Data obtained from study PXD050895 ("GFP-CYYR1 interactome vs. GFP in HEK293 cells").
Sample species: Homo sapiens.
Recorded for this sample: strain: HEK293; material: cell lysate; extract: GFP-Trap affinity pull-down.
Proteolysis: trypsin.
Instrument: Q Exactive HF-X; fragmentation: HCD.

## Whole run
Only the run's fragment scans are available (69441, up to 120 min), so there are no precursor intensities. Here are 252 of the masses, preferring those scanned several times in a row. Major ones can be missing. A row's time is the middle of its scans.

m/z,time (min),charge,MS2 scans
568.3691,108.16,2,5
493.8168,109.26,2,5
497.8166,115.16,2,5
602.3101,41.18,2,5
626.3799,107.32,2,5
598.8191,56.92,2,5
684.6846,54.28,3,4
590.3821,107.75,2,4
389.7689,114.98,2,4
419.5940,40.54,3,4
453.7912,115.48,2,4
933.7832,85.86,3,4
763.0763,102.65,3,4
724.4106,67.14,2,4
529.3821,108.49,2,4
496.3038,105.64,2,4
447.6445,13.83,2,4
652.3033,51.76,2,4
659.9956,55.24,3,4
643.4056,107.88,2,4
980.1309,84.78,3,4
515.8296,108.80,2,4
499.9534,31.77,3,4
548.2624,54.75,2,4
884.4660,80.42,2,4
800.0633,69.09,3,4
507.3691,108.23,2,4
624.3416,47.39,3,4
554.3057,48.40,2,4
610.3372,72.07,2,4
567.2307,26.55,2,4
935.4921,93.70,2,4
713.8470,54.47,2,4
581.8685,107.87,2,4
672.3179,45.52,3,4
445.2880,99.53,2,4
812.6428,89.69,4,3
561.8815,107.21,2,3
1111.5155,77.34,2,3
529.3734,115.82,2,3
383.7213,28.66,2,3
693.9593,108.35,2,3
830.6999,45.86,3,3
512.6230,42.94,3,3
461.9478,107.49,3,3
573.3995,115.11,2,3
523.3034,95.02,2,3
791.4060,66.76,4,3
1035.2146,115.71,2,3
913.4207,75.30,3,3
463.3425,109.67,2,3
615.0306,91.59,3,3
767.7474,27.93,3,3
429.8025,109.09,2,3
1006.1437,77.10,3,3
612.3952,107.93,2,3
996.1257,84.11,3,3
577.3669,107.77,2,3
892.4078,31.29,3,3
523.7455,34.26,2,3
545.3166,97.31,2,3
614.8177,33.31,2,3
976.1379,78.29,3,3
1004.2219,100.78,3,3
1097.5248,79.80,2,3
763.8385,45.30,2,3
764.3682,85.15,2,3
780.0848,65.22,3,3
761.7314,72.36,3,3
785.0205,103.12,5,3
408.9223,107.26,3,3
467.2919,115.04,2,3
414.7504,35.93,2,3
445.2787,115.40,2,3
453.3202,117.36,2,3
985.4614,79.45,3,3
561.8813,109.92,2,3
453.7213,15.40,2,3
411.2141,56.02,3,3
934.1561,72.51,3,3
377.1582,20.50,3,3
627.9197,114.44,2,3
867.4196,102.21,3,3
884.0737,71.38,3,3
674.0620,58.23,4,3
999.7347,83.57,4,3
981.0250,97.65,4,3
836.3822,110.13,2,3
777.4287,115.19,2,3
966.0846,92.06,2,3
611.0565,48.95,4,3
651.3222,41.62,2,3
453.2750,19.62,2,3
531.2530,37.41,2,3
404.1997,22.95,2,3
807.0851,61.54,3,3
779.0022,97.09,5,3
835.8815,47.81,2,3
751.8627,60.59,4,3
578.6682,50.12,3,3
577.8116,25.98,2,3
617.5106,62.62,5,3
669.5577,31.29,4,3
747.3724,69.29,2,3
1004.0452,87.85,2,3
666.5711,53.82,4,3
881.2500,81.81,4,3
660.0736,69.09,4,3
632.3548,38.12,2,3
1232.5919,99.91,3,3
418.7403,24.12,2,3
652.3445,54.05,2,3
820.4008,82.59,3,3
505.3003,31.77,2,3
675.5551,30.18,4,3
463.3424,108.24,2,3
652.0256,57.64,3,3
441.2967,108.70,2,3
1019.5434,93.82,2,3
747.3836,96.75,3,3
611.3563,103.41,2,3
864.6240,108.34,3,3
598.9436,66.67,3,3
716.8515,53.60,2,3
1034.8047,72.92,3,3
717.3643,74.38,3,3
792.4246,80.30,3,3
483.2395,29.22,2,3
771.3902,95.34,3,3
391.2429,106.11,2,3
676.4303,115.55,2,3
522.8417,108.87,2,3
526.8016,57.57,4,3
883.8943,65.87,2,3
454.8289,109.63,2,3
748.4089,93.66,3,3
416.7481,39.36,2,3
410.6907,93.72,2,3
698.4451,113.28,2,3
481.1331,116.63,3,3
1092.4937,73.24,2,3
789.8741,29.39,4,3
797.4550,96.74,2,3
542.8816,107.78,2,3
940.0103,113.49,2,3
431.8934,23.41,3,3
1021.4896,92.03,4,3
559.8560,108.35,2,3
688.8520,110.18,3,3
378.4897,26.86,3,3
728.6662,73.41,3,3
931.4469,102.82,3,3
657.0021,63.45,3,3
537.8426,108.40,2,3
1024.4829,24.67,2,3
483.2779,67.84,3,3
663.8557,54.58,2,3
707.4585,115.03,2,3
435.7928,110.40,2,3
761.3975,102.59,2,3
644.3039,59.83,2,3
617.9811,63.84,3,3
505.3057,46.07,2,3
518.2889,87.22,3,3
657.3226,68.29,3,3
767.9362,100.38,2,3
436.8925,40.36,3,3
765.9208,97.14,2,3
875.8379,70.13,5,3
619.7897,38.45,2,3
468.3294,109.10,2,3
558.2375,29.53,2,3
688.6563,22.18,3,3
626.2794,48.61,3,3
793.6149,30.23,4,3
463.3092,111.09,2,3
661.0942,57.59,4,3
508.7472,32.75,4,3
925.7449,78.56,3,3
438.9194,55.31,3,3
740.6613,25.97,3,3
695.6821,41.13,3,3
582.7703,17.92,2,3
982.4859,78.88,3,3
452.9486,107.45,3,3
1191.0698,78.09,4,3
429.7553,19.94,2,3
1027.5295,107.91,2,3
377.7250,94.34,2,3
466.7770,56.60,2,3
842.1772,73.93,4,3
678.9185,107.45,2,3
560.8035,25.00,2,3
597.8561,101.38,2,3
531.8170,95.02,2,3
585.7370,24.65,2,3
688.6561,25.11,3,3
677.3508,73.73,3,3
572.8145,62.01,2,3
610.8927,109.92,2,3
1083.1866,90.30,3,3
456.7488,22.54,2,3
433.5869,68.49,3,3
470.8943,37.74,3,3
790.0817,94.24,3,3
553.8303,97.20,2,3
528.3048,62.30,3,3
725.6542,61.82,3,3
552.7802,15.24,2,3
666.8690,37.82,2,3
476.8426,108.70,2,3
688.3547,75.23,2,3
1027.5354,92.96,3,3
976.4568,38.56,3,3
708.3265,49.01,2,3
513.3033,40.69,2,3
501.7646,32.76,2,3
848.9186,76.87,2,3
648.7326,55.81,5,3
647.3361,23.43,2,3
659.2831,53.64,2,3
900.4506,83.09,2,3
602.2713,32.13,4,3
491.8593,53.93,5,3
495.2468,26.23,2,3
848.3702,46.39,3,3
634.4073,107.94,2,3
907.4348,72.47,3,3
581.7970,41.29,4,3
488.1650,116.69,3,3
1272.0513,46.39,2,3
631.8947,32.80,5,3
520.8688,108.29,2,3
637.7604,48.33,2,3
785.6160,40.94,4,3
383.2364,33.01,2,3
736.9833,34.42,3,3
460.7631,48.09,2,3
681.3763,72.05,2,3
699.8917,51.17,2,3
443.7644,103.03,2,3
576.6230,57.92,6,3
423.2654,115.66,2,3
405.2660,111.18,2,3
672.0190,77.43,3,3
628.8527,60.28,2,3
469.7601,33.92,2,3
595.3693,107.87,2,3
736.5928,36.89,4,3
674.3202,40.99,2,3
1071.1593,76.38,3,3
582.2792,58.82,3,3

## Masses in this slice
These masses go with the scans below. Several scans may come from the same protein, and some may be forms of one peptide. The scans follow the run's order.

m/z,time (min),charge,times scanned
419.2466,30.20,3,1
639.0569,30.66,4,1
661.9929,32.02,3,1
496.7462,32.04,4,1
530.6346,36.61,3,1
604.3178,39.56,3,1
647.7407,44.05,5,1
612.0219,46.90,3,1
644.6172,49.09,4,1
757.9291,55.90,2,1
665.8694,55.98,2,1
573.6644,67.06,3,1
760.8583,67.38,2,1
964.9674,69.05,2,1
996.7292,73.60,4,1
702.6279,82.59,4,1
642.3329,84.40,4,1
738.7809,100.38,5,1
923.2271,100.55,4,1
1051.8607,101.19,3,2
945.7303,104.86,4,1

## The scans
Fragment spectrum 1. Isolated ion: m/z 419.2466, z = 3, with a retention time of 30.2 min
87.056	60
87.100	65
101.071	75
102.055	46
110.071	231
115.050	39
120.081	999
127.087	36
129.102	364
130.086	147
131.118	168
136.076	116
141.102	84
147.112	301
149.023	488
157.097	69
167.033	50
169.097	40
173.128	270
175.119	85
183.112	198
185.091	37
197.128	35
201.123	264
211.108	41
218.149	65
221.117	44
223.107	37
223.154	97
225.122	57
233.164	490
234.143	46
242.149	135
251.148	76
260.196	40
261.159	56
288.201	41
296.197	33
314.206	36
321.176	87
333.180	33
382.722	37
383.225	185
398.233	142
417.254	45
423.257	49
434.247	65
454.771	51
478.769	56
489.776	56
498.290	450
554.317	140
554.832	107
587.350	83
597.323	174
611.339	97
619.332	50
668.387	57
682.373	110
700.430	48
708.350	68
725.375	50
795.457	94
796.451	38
Top hit: FISLLQHNRK
Reliability: 99%
Also possible: none
Peak identities:
ion	m/z
immonium N	87.06
immonium Q	101.07
immonium H	110.07
immonium F	120.08
y(1)-H2O	129.10
y(1)-NH3	130.09
y(1)	147.11
IS-CO internal	173.13
IS-H2O internal	183.11
IS internal	201.12
a(2)	233.16
LQ internal	242.15
b(2)	261.16
ISL-H2O internal	296.20
ISL internal	314.21
y(5)-NH3^2	333.18
y(6)^2	398.23
y(3)	417.25
y(7)^2	454.77
y(8)-NH3^2	489.78
y(8)^2	498.29
y(4)	554.32
y(9)^2	554.83
y(5)	682.37
y(6)	795.46

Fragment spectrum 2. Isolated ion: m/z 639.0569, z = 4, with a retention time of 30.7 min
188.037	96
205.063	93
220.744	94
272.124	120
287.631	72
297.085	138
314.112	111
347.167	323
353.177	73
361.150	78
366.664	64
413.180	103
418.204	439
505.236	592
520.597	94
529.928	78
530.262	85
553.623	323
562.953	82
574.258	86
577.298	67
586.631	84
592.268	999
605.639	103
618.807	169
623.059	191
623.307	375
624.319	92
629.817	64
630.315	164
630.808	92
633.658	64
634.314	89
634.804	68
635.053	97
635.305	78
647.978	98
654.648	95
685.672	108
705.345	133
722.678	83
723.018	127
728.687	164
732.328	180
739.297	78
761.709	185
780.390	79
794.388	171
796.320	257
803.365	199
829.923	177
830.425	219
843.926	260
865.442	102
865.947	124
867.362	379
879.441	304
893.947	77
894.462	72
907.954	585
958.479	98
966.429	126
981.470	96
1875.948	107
Top hit: unassigned

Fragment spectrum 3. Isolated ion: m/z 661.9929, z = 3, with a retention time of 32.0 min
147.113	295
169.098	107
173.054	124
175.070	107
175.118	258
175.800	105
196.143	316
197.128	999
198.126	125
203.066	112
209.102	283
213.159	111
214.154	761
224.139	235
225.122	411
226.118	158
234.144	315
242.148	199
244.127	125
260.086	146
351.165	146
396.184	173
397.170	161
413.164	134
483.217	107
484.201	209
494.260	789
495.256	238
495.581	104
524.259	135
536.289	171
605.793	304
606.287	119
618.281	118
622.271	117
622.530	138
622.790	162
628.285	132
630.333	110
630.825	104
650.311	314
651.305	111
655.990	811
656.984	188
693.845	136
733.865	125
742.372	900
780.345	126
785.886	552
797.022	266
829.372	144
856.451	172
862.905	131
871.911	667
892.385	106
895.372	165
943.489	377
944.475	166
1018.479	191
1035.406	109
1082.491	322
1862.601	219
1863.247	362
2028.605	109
Top hit: QLGDSPAEDKSSFKPYSK
Reliability: 99%
Also possible: none
Peak identities:
ion	m/z
y(1)	147.11
PA internal	169.10
GD internal	173.05
SS internal	175.07
DS internal	203.07
a(2)	214.15
b(2)-H2O	224.14
b(2)-NH3	225.12
y(2)	234.14
b(2)	242.15
DK internal	244.13
GDS internal	260.09
b(4)-H2O	396.18
b(4)-NH3	397.17
PAED internal	413.16
b(5)-H2O	483.22
b(5)-NH3	484.20
y(4)	494.26
y(9)^2	536.29
b(7)-H2O	651.31
precursor-H2O^3	655.99
y(12)^2	693.85
y(13)-NH3^2	733.87
y(13)^2	742.37
b(8)-H2O	780.35
y(14)^2	785.89
y(7)	856.45
y(16)-H2O^2	862.91
y(16)^2	871.91
b(9)-H2O	895.37
y(8)	943.49

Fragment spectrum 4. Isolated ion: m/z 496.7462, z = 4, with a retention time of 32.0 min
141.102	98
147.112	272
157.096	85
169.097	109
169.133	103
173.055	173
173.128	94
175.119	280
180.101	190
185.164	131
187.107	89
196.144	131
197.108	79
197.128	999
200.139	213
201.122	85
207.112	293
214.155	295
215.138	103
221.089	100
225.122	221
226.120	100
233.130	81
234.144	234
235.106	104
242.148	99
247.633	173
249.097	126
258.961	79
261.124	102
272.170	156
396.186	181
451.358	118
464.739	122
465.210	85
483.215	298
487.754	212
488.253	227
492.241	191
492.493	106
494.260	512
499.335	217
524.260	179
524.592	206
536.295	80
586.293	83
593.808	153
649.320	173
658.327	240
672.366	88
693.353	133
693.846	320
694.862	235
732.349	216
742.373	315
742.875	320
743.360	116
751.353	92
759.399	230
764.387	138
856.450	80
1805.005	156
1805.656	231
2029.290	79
The same neutral mass as scan 3, at another charge and at about the same time. Recurring here: that scan's b(2), y(1), y(2), y(4), y(7), y(9)^2, y(12)^2 and y(13)^2.
Top hit: QLGDSPAEDKSSFKPYSK
Reliability: 99%
Also possible: none
Peak identities:
ion	m/z
y(1)	147.11
a(2)	214.16
b(2)-NH3	225.12
y(2)	234.14
b(2)	242.15
y(4)^2	247.63
b(4)-H2O	396.19
b(5)-H2O	483.22
precursor-H2O^4	492.24
precursor-NH3^4	492.49
y(4)	494.26
y(14)^3	524.26
y(14)^3 13C	524.59
y(9)^2	536.30
y(10)^2	593.81
y(11)-H2O^2	649.32
y(11)^2	658.33
y(12)^2	693.85
y(13)^2	742.37
y(13)^2 13C	742.88
y(7)	856.45

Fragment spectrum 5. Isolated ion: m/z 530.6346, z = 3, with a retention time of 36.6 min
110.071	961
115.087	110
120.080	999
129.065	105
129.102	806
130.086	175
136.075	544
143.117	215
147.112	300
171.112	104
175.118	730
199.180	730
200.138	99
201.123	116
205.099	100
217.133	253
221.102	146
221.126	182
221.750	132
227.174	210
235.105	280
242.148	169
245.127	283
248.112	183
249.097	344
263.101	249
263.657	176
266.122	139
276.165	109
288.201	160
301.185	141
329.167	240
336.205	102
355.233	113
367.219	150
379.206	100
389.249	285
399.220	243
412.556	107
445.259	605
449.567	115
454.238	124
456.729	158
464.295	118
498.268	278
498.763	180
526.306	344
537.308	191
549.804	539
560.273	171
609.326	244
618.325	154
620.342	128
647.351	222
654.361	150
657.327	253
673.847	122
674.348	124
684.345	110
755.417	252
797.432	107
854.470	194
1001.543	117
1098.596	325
Top hit: LLQHPFVTQHLTR
Reliability: 99%
Also possible: none
Peak identities:
ion	m/z
immonium H	110.07
immonium F	120.08
y(1)	175.12
a(2)	199.18
VT internal	201.12
PF-CO internal	217.13
b(2)	227.17
LQ internal	242.15
PF internal	245.13
y(4)^2	263.66
QH internal	266.12
y(2)	276.17
b(3)	355.23
LQH internal	379.21
y(3)	389.25
y(10)^3	412.56
y(4)	526.31
y(9)^2	549.80
y(10)-H2O^2	609.33
y(10)^2	618.33
y(5)	654.36
y(11)-NH3^2	673.85
y(11)-NH3^2 13C	674.35
y(6)	755.42
y(7)	854.47
y(8)	1001.54
y(9)	1098.60

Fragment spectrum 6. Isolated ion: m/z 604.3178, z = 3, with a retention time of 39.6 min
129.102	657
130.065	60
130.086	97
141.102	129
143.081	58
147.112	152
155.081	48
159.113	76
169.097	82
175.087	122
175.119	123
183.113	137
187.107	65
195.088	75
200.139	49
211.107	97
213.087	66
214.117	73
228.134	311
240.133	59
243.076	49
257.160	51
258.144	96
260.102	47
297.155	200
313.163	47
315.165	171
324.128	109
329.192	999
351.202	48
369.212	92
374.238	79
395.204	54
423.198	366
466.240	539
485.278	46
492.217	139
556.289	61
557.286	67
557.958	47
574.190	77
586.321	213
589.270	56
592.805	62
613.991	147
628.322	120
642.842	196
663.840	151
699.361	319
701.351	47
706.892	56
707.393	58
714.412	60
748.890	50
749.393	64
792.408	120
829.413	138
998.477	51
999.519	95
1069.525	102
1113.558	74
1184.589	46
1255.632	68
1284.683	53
Top hit: LNSVAAAANGLGAEKDPGR
Reliability: 99%
Also possible: none
Peak identities:
ion	m/z
AA internal	143.08
PG internal	155.08
SV-CO internal	159.11
SV-H2O internal	169.10
y(1)	175.12
SV internal	187.11
a(2)	200.14
b(2)-NH3	211.11
DP internal	213.09
AAA internal	214.12
b(2)	228.13
EK-H2O internal	240.13
EK internal	258.14
b(3)-H2O	297.16
b(3)	315.17
y(3)	329.19
y(11)^2	557.29
y(12)^2	592.81
y(13)^2	628.32
y(14)^2	663.84
y(15)^2	699.36
y(6)	701.35
y(16)^2	748.89
y(16)^2 13C	749.39
y(17)^2	792.41
y(8)	829.41
y(10)	999.52
y(11)	1113.56
y(12)	1184.59
y(13)	1255.63

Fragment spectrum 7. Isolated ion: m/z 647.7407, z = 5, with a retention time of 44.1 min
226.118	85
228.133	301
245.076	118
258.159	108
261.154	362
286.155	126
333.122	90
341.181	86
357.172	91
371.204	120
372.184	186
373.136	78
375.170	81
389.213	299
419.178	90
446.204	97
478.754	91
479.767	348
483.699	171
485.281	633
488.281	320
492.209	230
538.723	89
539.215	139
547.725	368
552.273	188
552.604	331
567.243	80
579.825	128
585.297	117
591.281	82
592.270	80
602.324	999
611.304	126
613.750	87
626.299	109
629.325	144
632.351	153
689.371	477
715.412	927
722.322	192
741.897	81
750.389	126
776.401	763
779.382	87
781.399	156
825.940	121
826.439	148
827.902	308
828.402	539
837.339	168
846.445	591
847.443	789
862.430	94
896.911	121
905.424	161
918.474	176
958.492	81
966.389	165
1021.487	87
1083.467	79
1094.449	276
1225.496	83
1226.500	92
Top hit: INEWLTKTPDGNKSPAPKPSDLRPGDVSSK
Reliability: 60%
Also possible: none
Peak identities:
ion	m/z
b(2)	228.13
b(3)	357.17
y(9)^2	479.77
y(12)^2	629.33
y(14)^2	741.90
y(22)^3	750.39
y(16)^2	825.94
y(16)^2 13C	826.44
Likely interfering peptide: MSM(+15.99)KEVDEQMLNVQNK (3+, m/z 647.30): y(2) 261.15, y(3) 389.21, y(4) 488.28, y(5) 602.32, y(6) 715.41, b(6) 722.32, b(7) 837.34, y(7) 846.45, b(8) 966.39, b(9) 1094.45

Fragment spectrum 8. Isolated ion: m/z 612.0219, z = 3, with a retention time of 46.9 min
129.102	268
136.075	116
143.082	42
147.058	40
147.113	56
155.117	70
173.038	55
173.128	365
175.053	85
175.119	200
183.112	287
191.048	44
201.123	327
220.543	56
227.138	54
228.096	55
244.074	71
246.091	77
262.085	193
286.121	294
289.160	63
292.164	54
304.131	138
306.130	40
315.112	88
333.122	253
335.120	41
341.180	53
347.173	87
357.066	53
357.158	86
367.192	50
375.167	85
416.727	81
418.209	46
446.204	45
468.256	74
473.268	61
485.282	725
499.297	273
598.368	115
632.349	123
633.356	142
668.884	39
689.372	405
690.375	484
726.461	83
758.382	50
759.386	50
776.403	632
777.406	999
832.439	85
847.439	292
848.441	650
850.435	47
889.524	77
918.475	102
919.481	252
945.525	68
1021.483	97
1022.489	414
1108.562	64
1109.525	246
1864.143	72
Top hit: HYRLYVIYKVPQVR
Reliability: 90%
Also possible: none
Peak identities:
ion	m/z
immonium Y	136.08
y(1)	175.12
b(5)^2	367.19
b(6)^2	416.73
b(7)^2	473.27
y(4)	499.30
y(5)	598.37
y(6)	726.46
b(6)	832.44
y(7)	889.52
b(7)	945.53

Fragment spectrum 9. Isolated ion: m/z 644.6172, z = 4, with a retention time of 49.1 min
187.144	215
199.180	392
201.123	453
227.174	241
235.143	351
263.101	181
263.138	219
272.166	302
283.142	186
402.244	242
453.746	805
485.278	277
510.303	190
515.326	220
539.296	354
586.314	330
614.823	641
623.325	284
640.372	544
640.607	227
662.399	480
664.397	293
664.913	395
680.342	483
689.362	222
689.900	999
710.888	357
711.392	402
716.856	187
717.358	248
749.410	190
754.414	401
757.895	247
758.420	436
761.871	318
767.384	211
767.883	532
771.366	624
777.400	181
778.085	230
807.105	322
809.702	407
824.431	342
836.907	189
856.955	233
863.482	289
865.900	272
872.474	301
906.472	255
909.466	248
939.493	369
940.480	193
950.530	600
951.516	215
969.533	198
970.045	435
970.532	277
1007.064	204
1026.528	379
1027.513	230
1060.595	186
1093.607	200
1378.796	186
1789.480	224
Top hit: KYVATLGVEVHPLVFHTNRGPIK
Reliability: 60%
Also possible: none
Peak identities:
ion	m/z
precursor-NH3^4	640.37
y(12)^2	689.90
y(13)-H2O^2	749.41
y(13)^2	758.42
y(15)-H2O^2	863.48
y(15)^2	872.47
y(17)^2	950.53
y(18)^2	1007.06
b(10)	1060.60
y(12)	1378.80

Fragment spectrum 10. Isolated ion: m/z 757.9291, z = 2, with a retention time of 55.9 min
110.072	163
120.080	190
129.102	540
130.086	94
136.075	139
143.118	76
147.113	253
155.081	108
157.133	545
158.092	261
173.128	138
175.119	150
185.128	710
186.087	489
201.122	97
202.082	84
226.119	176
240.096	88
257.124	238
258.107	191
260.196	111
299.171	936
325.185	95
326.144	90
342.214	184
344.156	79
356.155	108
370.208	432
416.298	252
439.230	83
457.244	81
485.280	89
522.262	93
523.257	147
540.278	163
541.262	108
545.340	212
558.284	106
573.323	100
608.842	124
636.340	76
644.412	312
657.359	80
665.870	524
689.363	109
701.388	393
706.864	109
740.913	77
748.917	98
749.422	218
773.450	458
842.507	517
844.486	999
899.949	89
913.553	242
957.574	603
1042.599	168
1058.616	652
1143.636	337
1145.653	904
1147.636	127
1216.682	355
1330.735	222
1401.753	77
Top hit: IANASTLAEVERLK
Reliability: 99%
Also possible: none
Peak identities:
ion	m/z
y(1)-H2O	129.10
y(1)-NH3	130.09
y(1)	147.11
a(2)	157.13
AN-CO internal	158.09
b(2)	185.13
AN internal	186.09
ANA internal	257.12
y(2)	260.20
b(3)	299.17
a(4)	342.21
ANAS internal	344.16
b(4)	370.21
y(3)	416.30
b(5)-H2O	439.23
b(5)	457.24
b(6)-H2O	540.28
b(6)-NH3	541.26
y(4)	545.34
b(6)	558.28
y(10)^2	573.32
y(11)^2	608.84
y(5)	644.41
y(12)-NH3^2	657.36
y(12)^2	665.87
y(13)^2	701.39
precursor-H2O^2	748.92
precursor-NH3^2	749.42
y(6)	773.45
y(7)	844.49
y(8)	957.57
y(9)	1058.62
y(10)	1145.65
y(11)	1216.68
y(12)	1330.74
y(13)	1401.75

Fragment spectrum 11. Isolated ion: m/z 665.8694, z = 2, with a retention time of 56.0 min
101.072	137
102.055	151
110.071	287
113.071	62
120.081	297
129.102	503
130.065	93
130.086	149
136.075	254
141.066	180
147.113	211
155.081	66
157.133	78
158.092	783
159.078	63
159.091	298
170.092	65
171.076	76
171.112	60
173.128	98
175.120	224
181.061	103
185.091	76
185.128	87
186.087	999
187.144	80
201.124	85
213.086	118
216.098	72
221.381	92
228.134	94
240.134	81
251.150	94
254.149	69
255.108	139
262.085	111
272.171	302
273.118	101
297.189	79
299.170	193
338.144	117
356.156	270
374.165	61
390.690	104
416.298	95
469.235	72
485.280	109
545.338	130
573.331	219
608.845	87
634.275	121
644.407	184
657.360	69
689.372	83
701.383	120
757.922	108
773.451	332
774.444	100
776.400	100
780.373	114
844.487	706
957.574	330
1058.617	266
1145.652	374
Against scan 10, this peptide measures about 184.12 Da lighter. Recurring here: scan 10's y(5), y(6), y(7), y(8), y(9), y(10), y(10)^2 and y(11)^2. Shifted by that mass: that scan's b(4) to 186.09 (b(2) here), b(5) to 273.12 (b(3) here), b(6) to 374.17 (b(4) here).
Top hit: NASTLAEVERLK
Reliability: 99%
Also possible: none
Peak identities:
ion	m/z
immonium E	102.06
y(1)-H2O	129.10
y(1)-NH3	130.09
AS-H2O internal	141.07
y(1)	147.11
LA-CO internal	157.13
a(2)	158.09
AS internal	159.08
LA internal	185.13
b(2)	186.09
b(3)-H2O	255.11
b(3)	273.12
b(4)-H2O	356.16
b(4)	374.17
y(3)	416.30
b(5)-H2O	469.24
y(4)	545.34
y(10)^2	573.33
y(11)^2	608.85
y(5)	644.41
precursor-NH3^2	657.36
y(6)	773.45
y(7)	844.49
y(8)	957.57
y(9)	1058.62
y(10)	1145.65

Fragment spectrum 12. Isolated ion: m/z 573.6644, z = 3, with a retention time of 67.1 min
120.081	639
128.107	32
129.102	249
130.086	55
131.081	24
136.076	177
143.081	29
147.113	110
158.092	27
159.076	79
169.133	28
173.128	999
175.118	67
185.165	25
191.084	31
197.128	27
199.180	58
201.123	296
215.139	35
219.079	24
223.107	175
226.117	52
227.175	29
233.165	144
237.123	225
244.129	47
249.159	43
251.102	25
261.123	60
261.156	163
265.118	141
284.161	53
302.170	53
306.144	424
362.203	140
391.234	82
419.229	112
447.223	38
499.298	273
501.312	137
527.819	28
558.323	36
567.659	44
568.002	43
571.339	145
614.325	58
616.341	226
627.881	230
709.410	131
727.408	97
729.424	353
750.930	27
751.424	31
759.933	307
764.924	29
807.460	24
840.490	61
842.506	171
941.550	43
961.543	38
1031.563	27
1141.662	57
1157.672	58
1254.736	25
Top hit: SLTYLSILRNPVTNK
Reliability: 99%
Also possible: none
Peak identities:
ion	m/z
y(1)-H2O	129.10
y(1)-NH3	130.09
y(2)^2	131.08
immonium Y	136.08
y(1)	147.11
PV-CO internal	169.13
a(2)	173.13
PV internal	197.13
IL-CO internal	199.18
b(2)	201.12
LT internal	215.14
IL internal	227.18
TY-CO internal	237.12
y(2)-NH3	244.13
y(2)	261.16
TY internal	265.12
b(3)-H2O	284.16
b(3)	302.17
y(3)	362.20
b(4)-H2O	447.22
y(9)^2	527.82
y(5)	558.32
precursor-H2O^3	567.66
y(10)^2	571.34
y(11)^2	627.88
y(12)^2	709.41
y(13)-H2O^2	750.93
y(13)-NH3^2	751.42
y(13)^2	759.93
y(8)	941.55
y(10)	1141.66

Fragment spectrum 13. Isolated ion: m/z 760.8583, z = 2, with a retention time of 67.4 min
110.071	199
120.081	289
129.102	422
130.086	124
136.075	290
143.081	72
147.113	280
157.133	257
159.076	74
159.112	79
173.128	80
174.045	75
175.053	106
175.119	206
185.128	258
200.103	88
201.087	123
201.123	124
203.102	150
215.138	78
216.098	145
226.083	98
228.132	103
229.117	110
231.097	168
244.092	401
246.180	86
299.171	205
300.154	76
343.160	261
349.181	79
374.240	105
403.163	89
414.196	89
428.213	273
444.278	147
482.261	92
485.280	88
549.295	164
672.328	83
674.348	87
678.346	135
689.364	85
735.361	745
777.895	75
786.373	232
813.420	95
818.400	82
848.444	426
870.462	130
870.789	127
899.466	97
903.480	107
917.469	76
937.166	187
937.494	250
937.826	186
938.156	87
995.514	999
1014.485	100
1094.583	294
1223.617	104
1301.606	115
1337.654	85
Top hit: unidentified
A peptide near this m/z would explain some peaks: ALNEVFIGESLSSR (2+, m/z 761.40): y(1) 175.12, b(2) 185.13, b(3) 299.17, y(3) 349.18, b(4) 428.21, y(5) 549.30, b(6) 674.35, y(6) 678.35, y(7) 735.36, y(8) 848.44, y(9) 995.51, y(10) 1094.58

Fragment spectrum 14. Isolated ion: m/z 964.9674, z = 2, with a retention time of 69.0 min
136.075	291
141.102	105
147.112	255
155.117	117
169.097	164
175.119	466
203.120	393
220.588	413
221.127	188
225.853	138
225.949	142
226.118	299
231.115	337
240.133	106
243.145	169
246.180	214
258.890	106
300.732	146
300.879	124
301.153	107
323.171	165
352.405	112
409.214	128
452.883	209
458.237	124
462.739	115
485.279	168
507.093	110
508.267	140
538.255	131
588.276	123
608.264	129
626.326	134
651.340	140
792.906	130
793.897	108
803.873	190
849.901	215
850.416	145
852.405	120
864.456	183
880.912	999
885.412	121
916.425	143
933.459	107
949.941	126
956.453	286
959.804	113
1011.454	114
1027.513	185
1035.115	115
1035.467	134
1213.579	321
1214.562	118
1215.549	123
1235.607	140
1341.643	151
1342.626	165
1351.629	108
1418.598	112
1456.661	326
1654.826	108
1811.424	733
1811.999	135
Top hit: VMNKDQWYNVLEFSR
Reliability: 99%
Also possible: none
Peak identities:
ion	m/z
immonium Y	136.08
y(1)	175.12
a(2)	203.12
b(2)	231.12
y(3)	409.21
y(4)	538.26
b(5)	588.28
y(5)	651.34
y(13)^2	849.90
y(7)	864.46
precursor-NH3^2	956.45
y(8)	1027.51
y(9)	1213.58
y(10)	1341.64
y(11)	1456.66

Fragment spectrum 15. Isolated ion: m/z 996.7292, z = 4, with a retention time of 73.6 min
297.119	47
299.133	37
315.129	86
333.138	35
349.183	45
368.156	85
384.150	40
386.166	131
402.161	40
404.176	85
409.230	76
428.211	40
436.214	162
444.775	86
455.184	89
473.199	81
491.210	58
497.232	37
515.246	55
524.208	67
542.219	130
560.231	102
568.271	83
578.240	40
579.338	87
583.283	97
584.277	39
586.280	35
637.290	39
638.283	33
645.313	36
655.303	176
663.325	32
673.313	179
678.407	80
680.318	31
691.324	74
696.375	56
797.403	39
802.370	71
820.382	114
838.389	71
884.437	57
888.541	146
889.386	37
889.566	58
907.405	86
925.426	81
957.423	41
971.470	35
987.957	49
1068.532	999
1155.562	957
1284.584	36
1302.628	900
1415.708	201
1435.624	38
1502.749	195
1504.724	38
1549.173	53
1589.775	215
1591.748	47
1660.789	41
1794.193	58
Top hit: SLAIELLDKVNNPDHSTYHDFDDDDPEPLVAVPHR
Reliability: 60%
Also possible: none
Peak identities:
ion	m/z
y(3)	409.23
y(8)^2	444.78
y(5)	579.34
y(6)	678.41
y(8)	888.54
b(25)^3	957.42
b(25)^2	1435.62
Likely interfering peptide: SASSASSLFSPSSTLFSSSR (2+, m/z 996.97): b(4) 333.14, y(3) 349.18, b(5) 404.18, y(4) 436.21, b(6) 491.21, b(7) 578.24, y(5) 583.28, b(8) 691.32, b(9) 838.39, b(10) 925.43, y(10) 1068.53, y(11) 1155.56, y(12) 1302.63, y(13) 1415.71, y(14) 1502.75, y(15) 1589.78

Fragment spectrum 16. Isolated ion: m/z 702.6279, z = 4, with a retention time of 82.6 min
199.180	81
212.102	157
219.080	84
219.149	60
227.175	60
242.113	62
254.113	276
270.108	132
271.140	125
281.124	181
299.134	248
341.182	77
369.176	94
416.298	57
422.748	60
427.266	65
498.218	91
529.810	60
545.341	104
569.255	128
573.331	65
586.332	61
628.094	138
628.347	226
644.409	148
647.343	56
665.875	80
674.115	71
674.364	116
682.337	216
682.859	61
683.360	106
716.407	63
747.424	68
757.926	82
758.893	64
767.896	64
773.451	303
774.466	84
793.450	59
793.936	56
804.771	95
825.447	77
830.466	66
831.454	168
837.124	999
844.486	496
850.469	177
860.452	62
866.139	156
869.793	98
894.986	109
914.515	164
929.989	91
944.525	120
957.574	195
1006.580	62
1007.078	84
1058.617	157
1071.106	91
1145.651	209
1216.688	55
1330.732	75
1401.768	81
Against scan 10, this peptide measures about 1292.64 Da heavier. The peaks in common include scan 10's y(8), y(9), y(10), y(10)^2, y(11), y(12), y(12)^2 and y(13).
Top hit: GGPSPGDVEAIKNAIANASTLAEVERLK
Reliability: 99%
Also possible: none
Peak identities:
ion	m/z
b(3)	212.10
GPS internal	242.11
PGD internal	270.11
a(4)	271.14
b(4)-H2O	281.12
b(4)	299.13
PGDV internal	369.18
y(3)	416.30
y(7)^2	422.75
AIKN internal	427.27
PGDVE internal	498.22
y(9)^2	529.81
y(4)	545.34
PGDVEA internal	569.26
y(10)^2	573.33
y(5)	644.41
y(12)^2	665.88
y(26)^4	674.12
y(26)^4 13C	674.36
y(21)^3	747.42
y(14)^2	757.93
y(6)	773.45
y(15)^2	793.45
y(23)^3	804.77
y(24)^3	837.12
y(7)	844.49
y(16)^2	850.47
y(25)^3	866.14
y(17)^2	914.52
y(8)	957.57
y(19)^2	1006.58
y(19)^2 13C	1007.08
y(9)	1058.62
y(20)^2	1071.11
y(10)	1145.65
y(11)	1216.69
y(12)	1330.73
y(13)	1401.77

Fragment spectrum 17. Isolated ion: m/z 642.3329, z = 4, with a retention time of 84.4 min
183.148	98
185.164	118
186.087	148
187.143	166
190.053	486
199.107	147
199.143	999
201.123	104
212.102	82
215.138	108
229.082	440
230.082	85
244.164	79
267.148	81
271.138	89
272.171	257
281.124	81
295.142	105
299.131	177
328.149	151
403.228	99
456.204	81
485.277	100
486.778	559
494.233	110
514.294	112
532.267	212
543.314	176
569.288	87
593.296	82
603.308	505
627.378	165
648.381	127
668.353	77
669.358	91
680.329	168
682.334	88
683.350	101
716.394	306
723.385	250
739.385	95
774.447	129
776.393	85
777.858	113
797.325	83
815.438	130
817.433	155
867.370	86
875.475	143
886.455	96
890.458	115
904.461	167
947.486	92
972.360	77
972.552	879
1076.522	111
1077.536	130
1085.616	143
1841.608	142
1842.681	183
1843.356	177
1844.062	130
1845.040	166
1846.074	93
Compared with scan 16, this peptide measures about 241.18 Da lighter. The peaks in common include that scan's b(3) and b(4). Moved by the same mass: that scan's y(5) to 403.23 (y(3) here), y(6) to 532.27 (y(4) here), y(7) to 603.31 (y(5) here), y(8) to 716.39 (y(6) here), y(9) to 817.43 (y(7) here).
Top hit: GGPSPGDVEAIKNAIANASTLAEVER
Reliability: 90%
Also possible: none
Peak identities:
ion	m/z
b(3)	212.10
a(4)	271.14
b(4)-H2O	281.12
b(4)	299.13
y(3)	403.23
y(4)	532.27
y(5)	603.31
y(6)	716.39
b(16)^2	739.39
y(7)	817.43
b(10)	867.37
y(8)-H2O	886.46
y(8)	904.46
y(21)-NH3^2	1077.54

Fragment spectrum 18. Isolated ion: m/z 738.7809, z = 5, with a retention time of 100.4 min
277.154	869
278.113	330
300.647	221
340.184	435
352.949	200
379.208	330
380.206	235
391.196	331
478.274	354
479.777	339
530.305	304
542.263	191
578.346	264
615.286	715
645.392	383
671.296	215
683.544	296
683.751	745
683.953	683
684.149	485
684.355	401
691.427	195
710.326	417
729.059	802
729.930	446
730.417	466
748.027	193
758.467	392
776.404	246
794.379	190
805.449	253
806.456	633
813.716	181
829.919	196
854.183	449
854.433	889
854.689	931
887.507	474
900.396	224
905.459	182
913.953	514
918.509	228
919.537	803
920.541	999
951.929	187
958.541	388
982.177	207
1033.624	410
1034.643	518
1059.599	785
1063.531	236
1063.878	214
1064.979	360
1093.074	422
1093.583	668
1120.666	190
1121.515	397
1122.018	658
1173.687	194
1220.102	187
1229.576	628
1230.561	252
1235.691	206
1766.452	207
Top hit: YLPELMAEKDSLDPSFTHAMQLLTAEIEKIQK
Reliability: 60%
Also possible: none
Peak identities:
ion	m/z
b(2)	277.15
LPE internal	340.18
y(8)^2	479.78
y(9)^2	530.31
PELMA internal	542.26
y(5)	645.39
y(30)^5	683.54
y(30)^5 13C	683.75
y(30)^5 13C2	683.95
y(30)^5 13C3	684.15
y(19)^3	729.06
y(6)	758.47
y(7)	887.51
y(16)-H2O^2	918.51
y(8)	958.54
y(9)	1059.60
b(19)-NH3^2	1064.98
y(19)^2	1093.07
y(19)^2 13C	1093.58

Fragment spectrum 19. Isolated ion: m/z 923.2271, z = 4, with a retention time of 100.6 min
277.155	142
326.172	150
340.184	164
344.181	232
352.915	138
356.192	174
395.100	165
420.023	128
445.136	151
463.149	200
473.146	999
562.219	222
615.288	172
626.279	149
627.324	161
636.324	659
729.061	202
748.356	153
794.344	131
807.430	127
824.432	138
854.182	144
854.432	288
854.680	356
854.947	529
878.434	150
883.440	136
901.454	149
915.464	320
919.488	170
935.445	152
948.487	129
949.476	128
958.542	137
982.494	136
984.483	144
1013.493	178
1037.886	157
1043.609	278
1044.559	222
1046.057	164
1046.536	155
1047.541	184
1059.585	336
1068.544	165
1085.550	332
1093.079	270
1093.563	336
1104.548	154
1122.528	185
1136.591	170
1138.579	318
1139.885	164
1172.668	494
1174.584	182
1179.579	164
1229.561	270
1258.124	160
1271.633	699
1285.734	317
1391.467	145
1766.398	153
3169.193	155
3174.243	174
Top hit: YLPELMAEKDSLDPSFTHAMQLLTAEIEKIQK
Reliability: 60%
Also possible: none
Peak identities:
ion	m/z
b(2)	277.16
b(3)-H2O	356.19
y(19)^3	729.06
y(30)^4	854.18
y(30)^4 13C	854.43
y(30)^4 13C2	854.68
y(8)	958.54
y(18)^2	1044.56
y(9)	1059.59
y(19)^2	1093.08
y(30)^3	1138.58
y(10)	1172.67

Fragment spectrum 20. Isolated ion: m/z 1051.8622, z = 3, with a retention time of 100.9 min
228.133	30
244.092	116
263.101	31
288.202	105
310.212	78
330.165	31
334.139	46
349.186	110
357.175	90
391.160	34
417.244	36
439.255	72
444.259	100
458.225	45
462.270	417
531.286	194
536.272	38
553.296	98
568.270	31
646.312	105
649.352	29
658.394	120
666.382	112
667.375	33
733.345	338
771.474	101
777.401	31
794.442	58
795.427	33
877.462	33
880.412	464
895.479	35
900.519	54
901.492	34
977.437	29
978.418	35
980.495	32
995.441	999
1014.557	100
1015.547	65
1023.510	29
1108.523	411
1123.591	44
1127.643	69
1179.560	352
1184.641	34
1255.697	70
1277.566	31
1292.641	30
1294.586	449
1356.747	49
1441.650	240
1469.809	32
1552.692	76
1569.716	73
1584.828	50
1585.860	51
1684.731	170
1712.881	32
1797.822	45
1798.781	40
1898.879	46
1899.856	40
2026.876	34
Top hit: GYKIPVIENLGATLDQFDAIDFSDNEIR
Reliability: 99%
Also possible: none
Peak identities:
ion	m/z
NL internal	228.13
EN internal	244.09
FD internal	263.10
y(2)	288.20
IPV internal	310.21
TLD internal	330.17
FDA internal	334.14
b(3)	349.19
IEN internal	357.18
DQF internal	391.16
y(3)	417.24
PVIE internal	439.26
b(4)-H2O	444.26
TLDQ internal	458.23
b(4)	462.27
y(4)	531.29
PVIEN internal	553.30
y(5)	646.31
b(6)	658.39
PVIENL internal	666.38
y(6)	733.35
b(7)	771.47
y(7)	880.41
b(8)	900.52
y(8)-H2O	977.44
y(8)-NH3	978.42
y(8)	995.44
b(9)	1014.56
y(9)	1108.52
b(10)	1127.64
y(10)	1179.56
b(12)	1255.70
y(11)-NH3	1277.57
y(11)	1294.59
b(13)	1356.75
y(12)	1441.65
y(13)-NH3	1552.69
y(13)	1569.72
y(14)	1684.73
y(15)	1797.82
y(16)	1898.88

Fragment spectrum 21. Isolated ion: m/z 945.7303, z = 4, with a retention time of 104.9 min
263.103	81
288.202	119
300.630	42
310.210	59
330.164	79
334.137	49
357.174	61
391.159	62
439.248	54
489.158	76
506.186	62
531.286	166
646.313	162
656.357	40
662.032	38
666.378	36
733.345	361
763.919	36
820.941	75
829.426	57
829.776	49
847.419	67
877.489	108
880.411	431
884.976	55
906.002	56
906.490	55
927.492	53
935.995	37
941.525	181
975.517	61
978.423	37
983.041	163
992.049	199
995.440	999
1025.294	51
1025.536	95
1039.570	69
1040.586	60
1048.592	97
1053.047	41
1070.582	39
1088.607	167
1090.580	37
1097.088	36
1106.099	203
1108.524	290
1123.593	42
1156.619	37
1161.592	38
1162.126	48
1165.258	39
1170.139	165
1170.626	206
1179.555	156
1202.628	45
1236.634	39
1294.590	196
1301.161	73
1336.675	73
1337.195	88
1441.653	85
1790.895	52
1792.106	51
Compared with scan 20, this peptide measures about 626.33 Da heavier. Shared peaks include scan 20's y(5), y(6), y(7), y(8), y(9), y(10), y(11) and y(12). Shifted by that mass: that scan's b(3) to 975.52 (b(8) here), b(4) to 1088.61 (b(9) here).
Top hit: ELDLRGYKIPVIENLGATLDQFDAIDFSDNEIR
Reliability: 99%
Also possible: none
Peak identities:
ion	m/z
FD internal	263.10
y(2)	288.20
IPV internal	310.21
a(3)	330.16
FDA internal	334.14
IEN internal	357.17
DQF internal	391.16
DQFD internal	506.19
y(4)	531.29
y(5)	646.31
PVIENL internal	666.38
y(6)	733.35
b(13)^2	763.92
b(14)^2	820.94
b(7)-H2O	829.43
b(7)	847.42
b(15)^2	877.49
y(7)	880.41
b(16)^2	906.00
b(17)^2	941.53
b(8)	975.52
y(8)-NH3	978.42
b(18)-H2O^2	983.04
b(18)^2	992.05
y(8)	995.44
b(19)-H2O^2	1039.57
b(19)^2	1048.59
b(9)-H2O	1070.58
b(9)	1088.61
b(20)-H2O^2	1097.09
b(20)^2	1106.10
y(9)	1108.52
b(21)^2	1170.14
y(10)	1179.56
y(11)	1294.59
b(23)^2	1301.16
b(24)^2	1336.68
y(12)	1441.65

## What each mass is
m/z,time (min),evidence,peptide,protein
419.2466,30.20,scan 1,FISLLQHNRK,TGDS
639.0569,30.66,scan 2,unknown,-
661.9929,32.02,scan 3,QLGDSPAEDKSSFKPYSK,ZNF703
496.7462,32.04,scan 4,QLGDSPAEDKSSFKPYSK,ZNF703
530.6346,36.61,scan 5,LLQHPFVTQHLTR,MAP4K3
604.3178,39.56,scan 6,LNSVAAAANGLGAEKDPGR,ZNF703
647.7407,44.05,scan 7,INEWLTKTPDGNKSPAPKPSDLRPGDVSSK (uncertain),"CALD1, if the peptide is right"
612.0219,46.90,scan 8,HYRLYVIYKVPQVR,SNRPA1
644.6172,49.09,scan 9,KYVATLGVEVHPLVFHTNRGPIK (uncertain),"RAN, if the peptide is right"
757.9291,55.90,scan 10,IANASTLAEVERLK,SNRPA1
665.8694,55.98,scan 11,NASTLAEVERLK,SNRPA1
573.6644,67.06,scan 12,SLTYLSILRNPVTNK,SNRPA1
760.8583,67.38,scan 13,unknown,-
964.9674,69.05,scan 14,VMNKDQWYNVLEFSR,DCUN1D5
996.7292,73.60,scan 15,SLAIELLDKVNNPDHSTYHDFDDDDPEPLVAVPHR (uncertain),"MAP4K3, if the peptide is right"
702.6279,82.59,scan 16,GGPSPGDVEAIKNAIANASTLAEVERLK,SNRPA1
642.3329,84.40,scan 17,GGPSPGDVEAIKNAIANASTLAEVER,SNRPA1
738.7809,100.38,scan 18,YLPELMAEKDSLDPSFTHAMQLLTAEIEKIQK (uncertain),"KHDRBS1, if the peptide is right"
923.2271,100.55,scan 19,YLPELMAEKDSLDPSFTHAMQLLTAEIEKIQK (uncertain),"KHDRBS1, if the peptide is right"
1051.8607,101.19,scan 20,GYKIPVIENLGATLDQFDAIDFSDNEIR,SNRPA1
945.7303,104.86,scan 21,ELDLRGYKIPVIENLGATLDQFDAIDFSDNEIR,SNRPA1

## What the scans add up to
- Scans 3, 4 and 6: 2 peptides of Zinc finger protein 703 (ZNF703, Q9H7S9). These scans cover residues 110-128 and 142-159 of its 590 residues.
- Scans 8, 10, 11, 12, 16, 17, 20 and 21: 8 peptides of U2 small nuclear ribonucleoprotein A' (SNRPA1, P09661). These scans cover residues 23-55, 114-128, 130-143 and 194-221 of its 255 residues.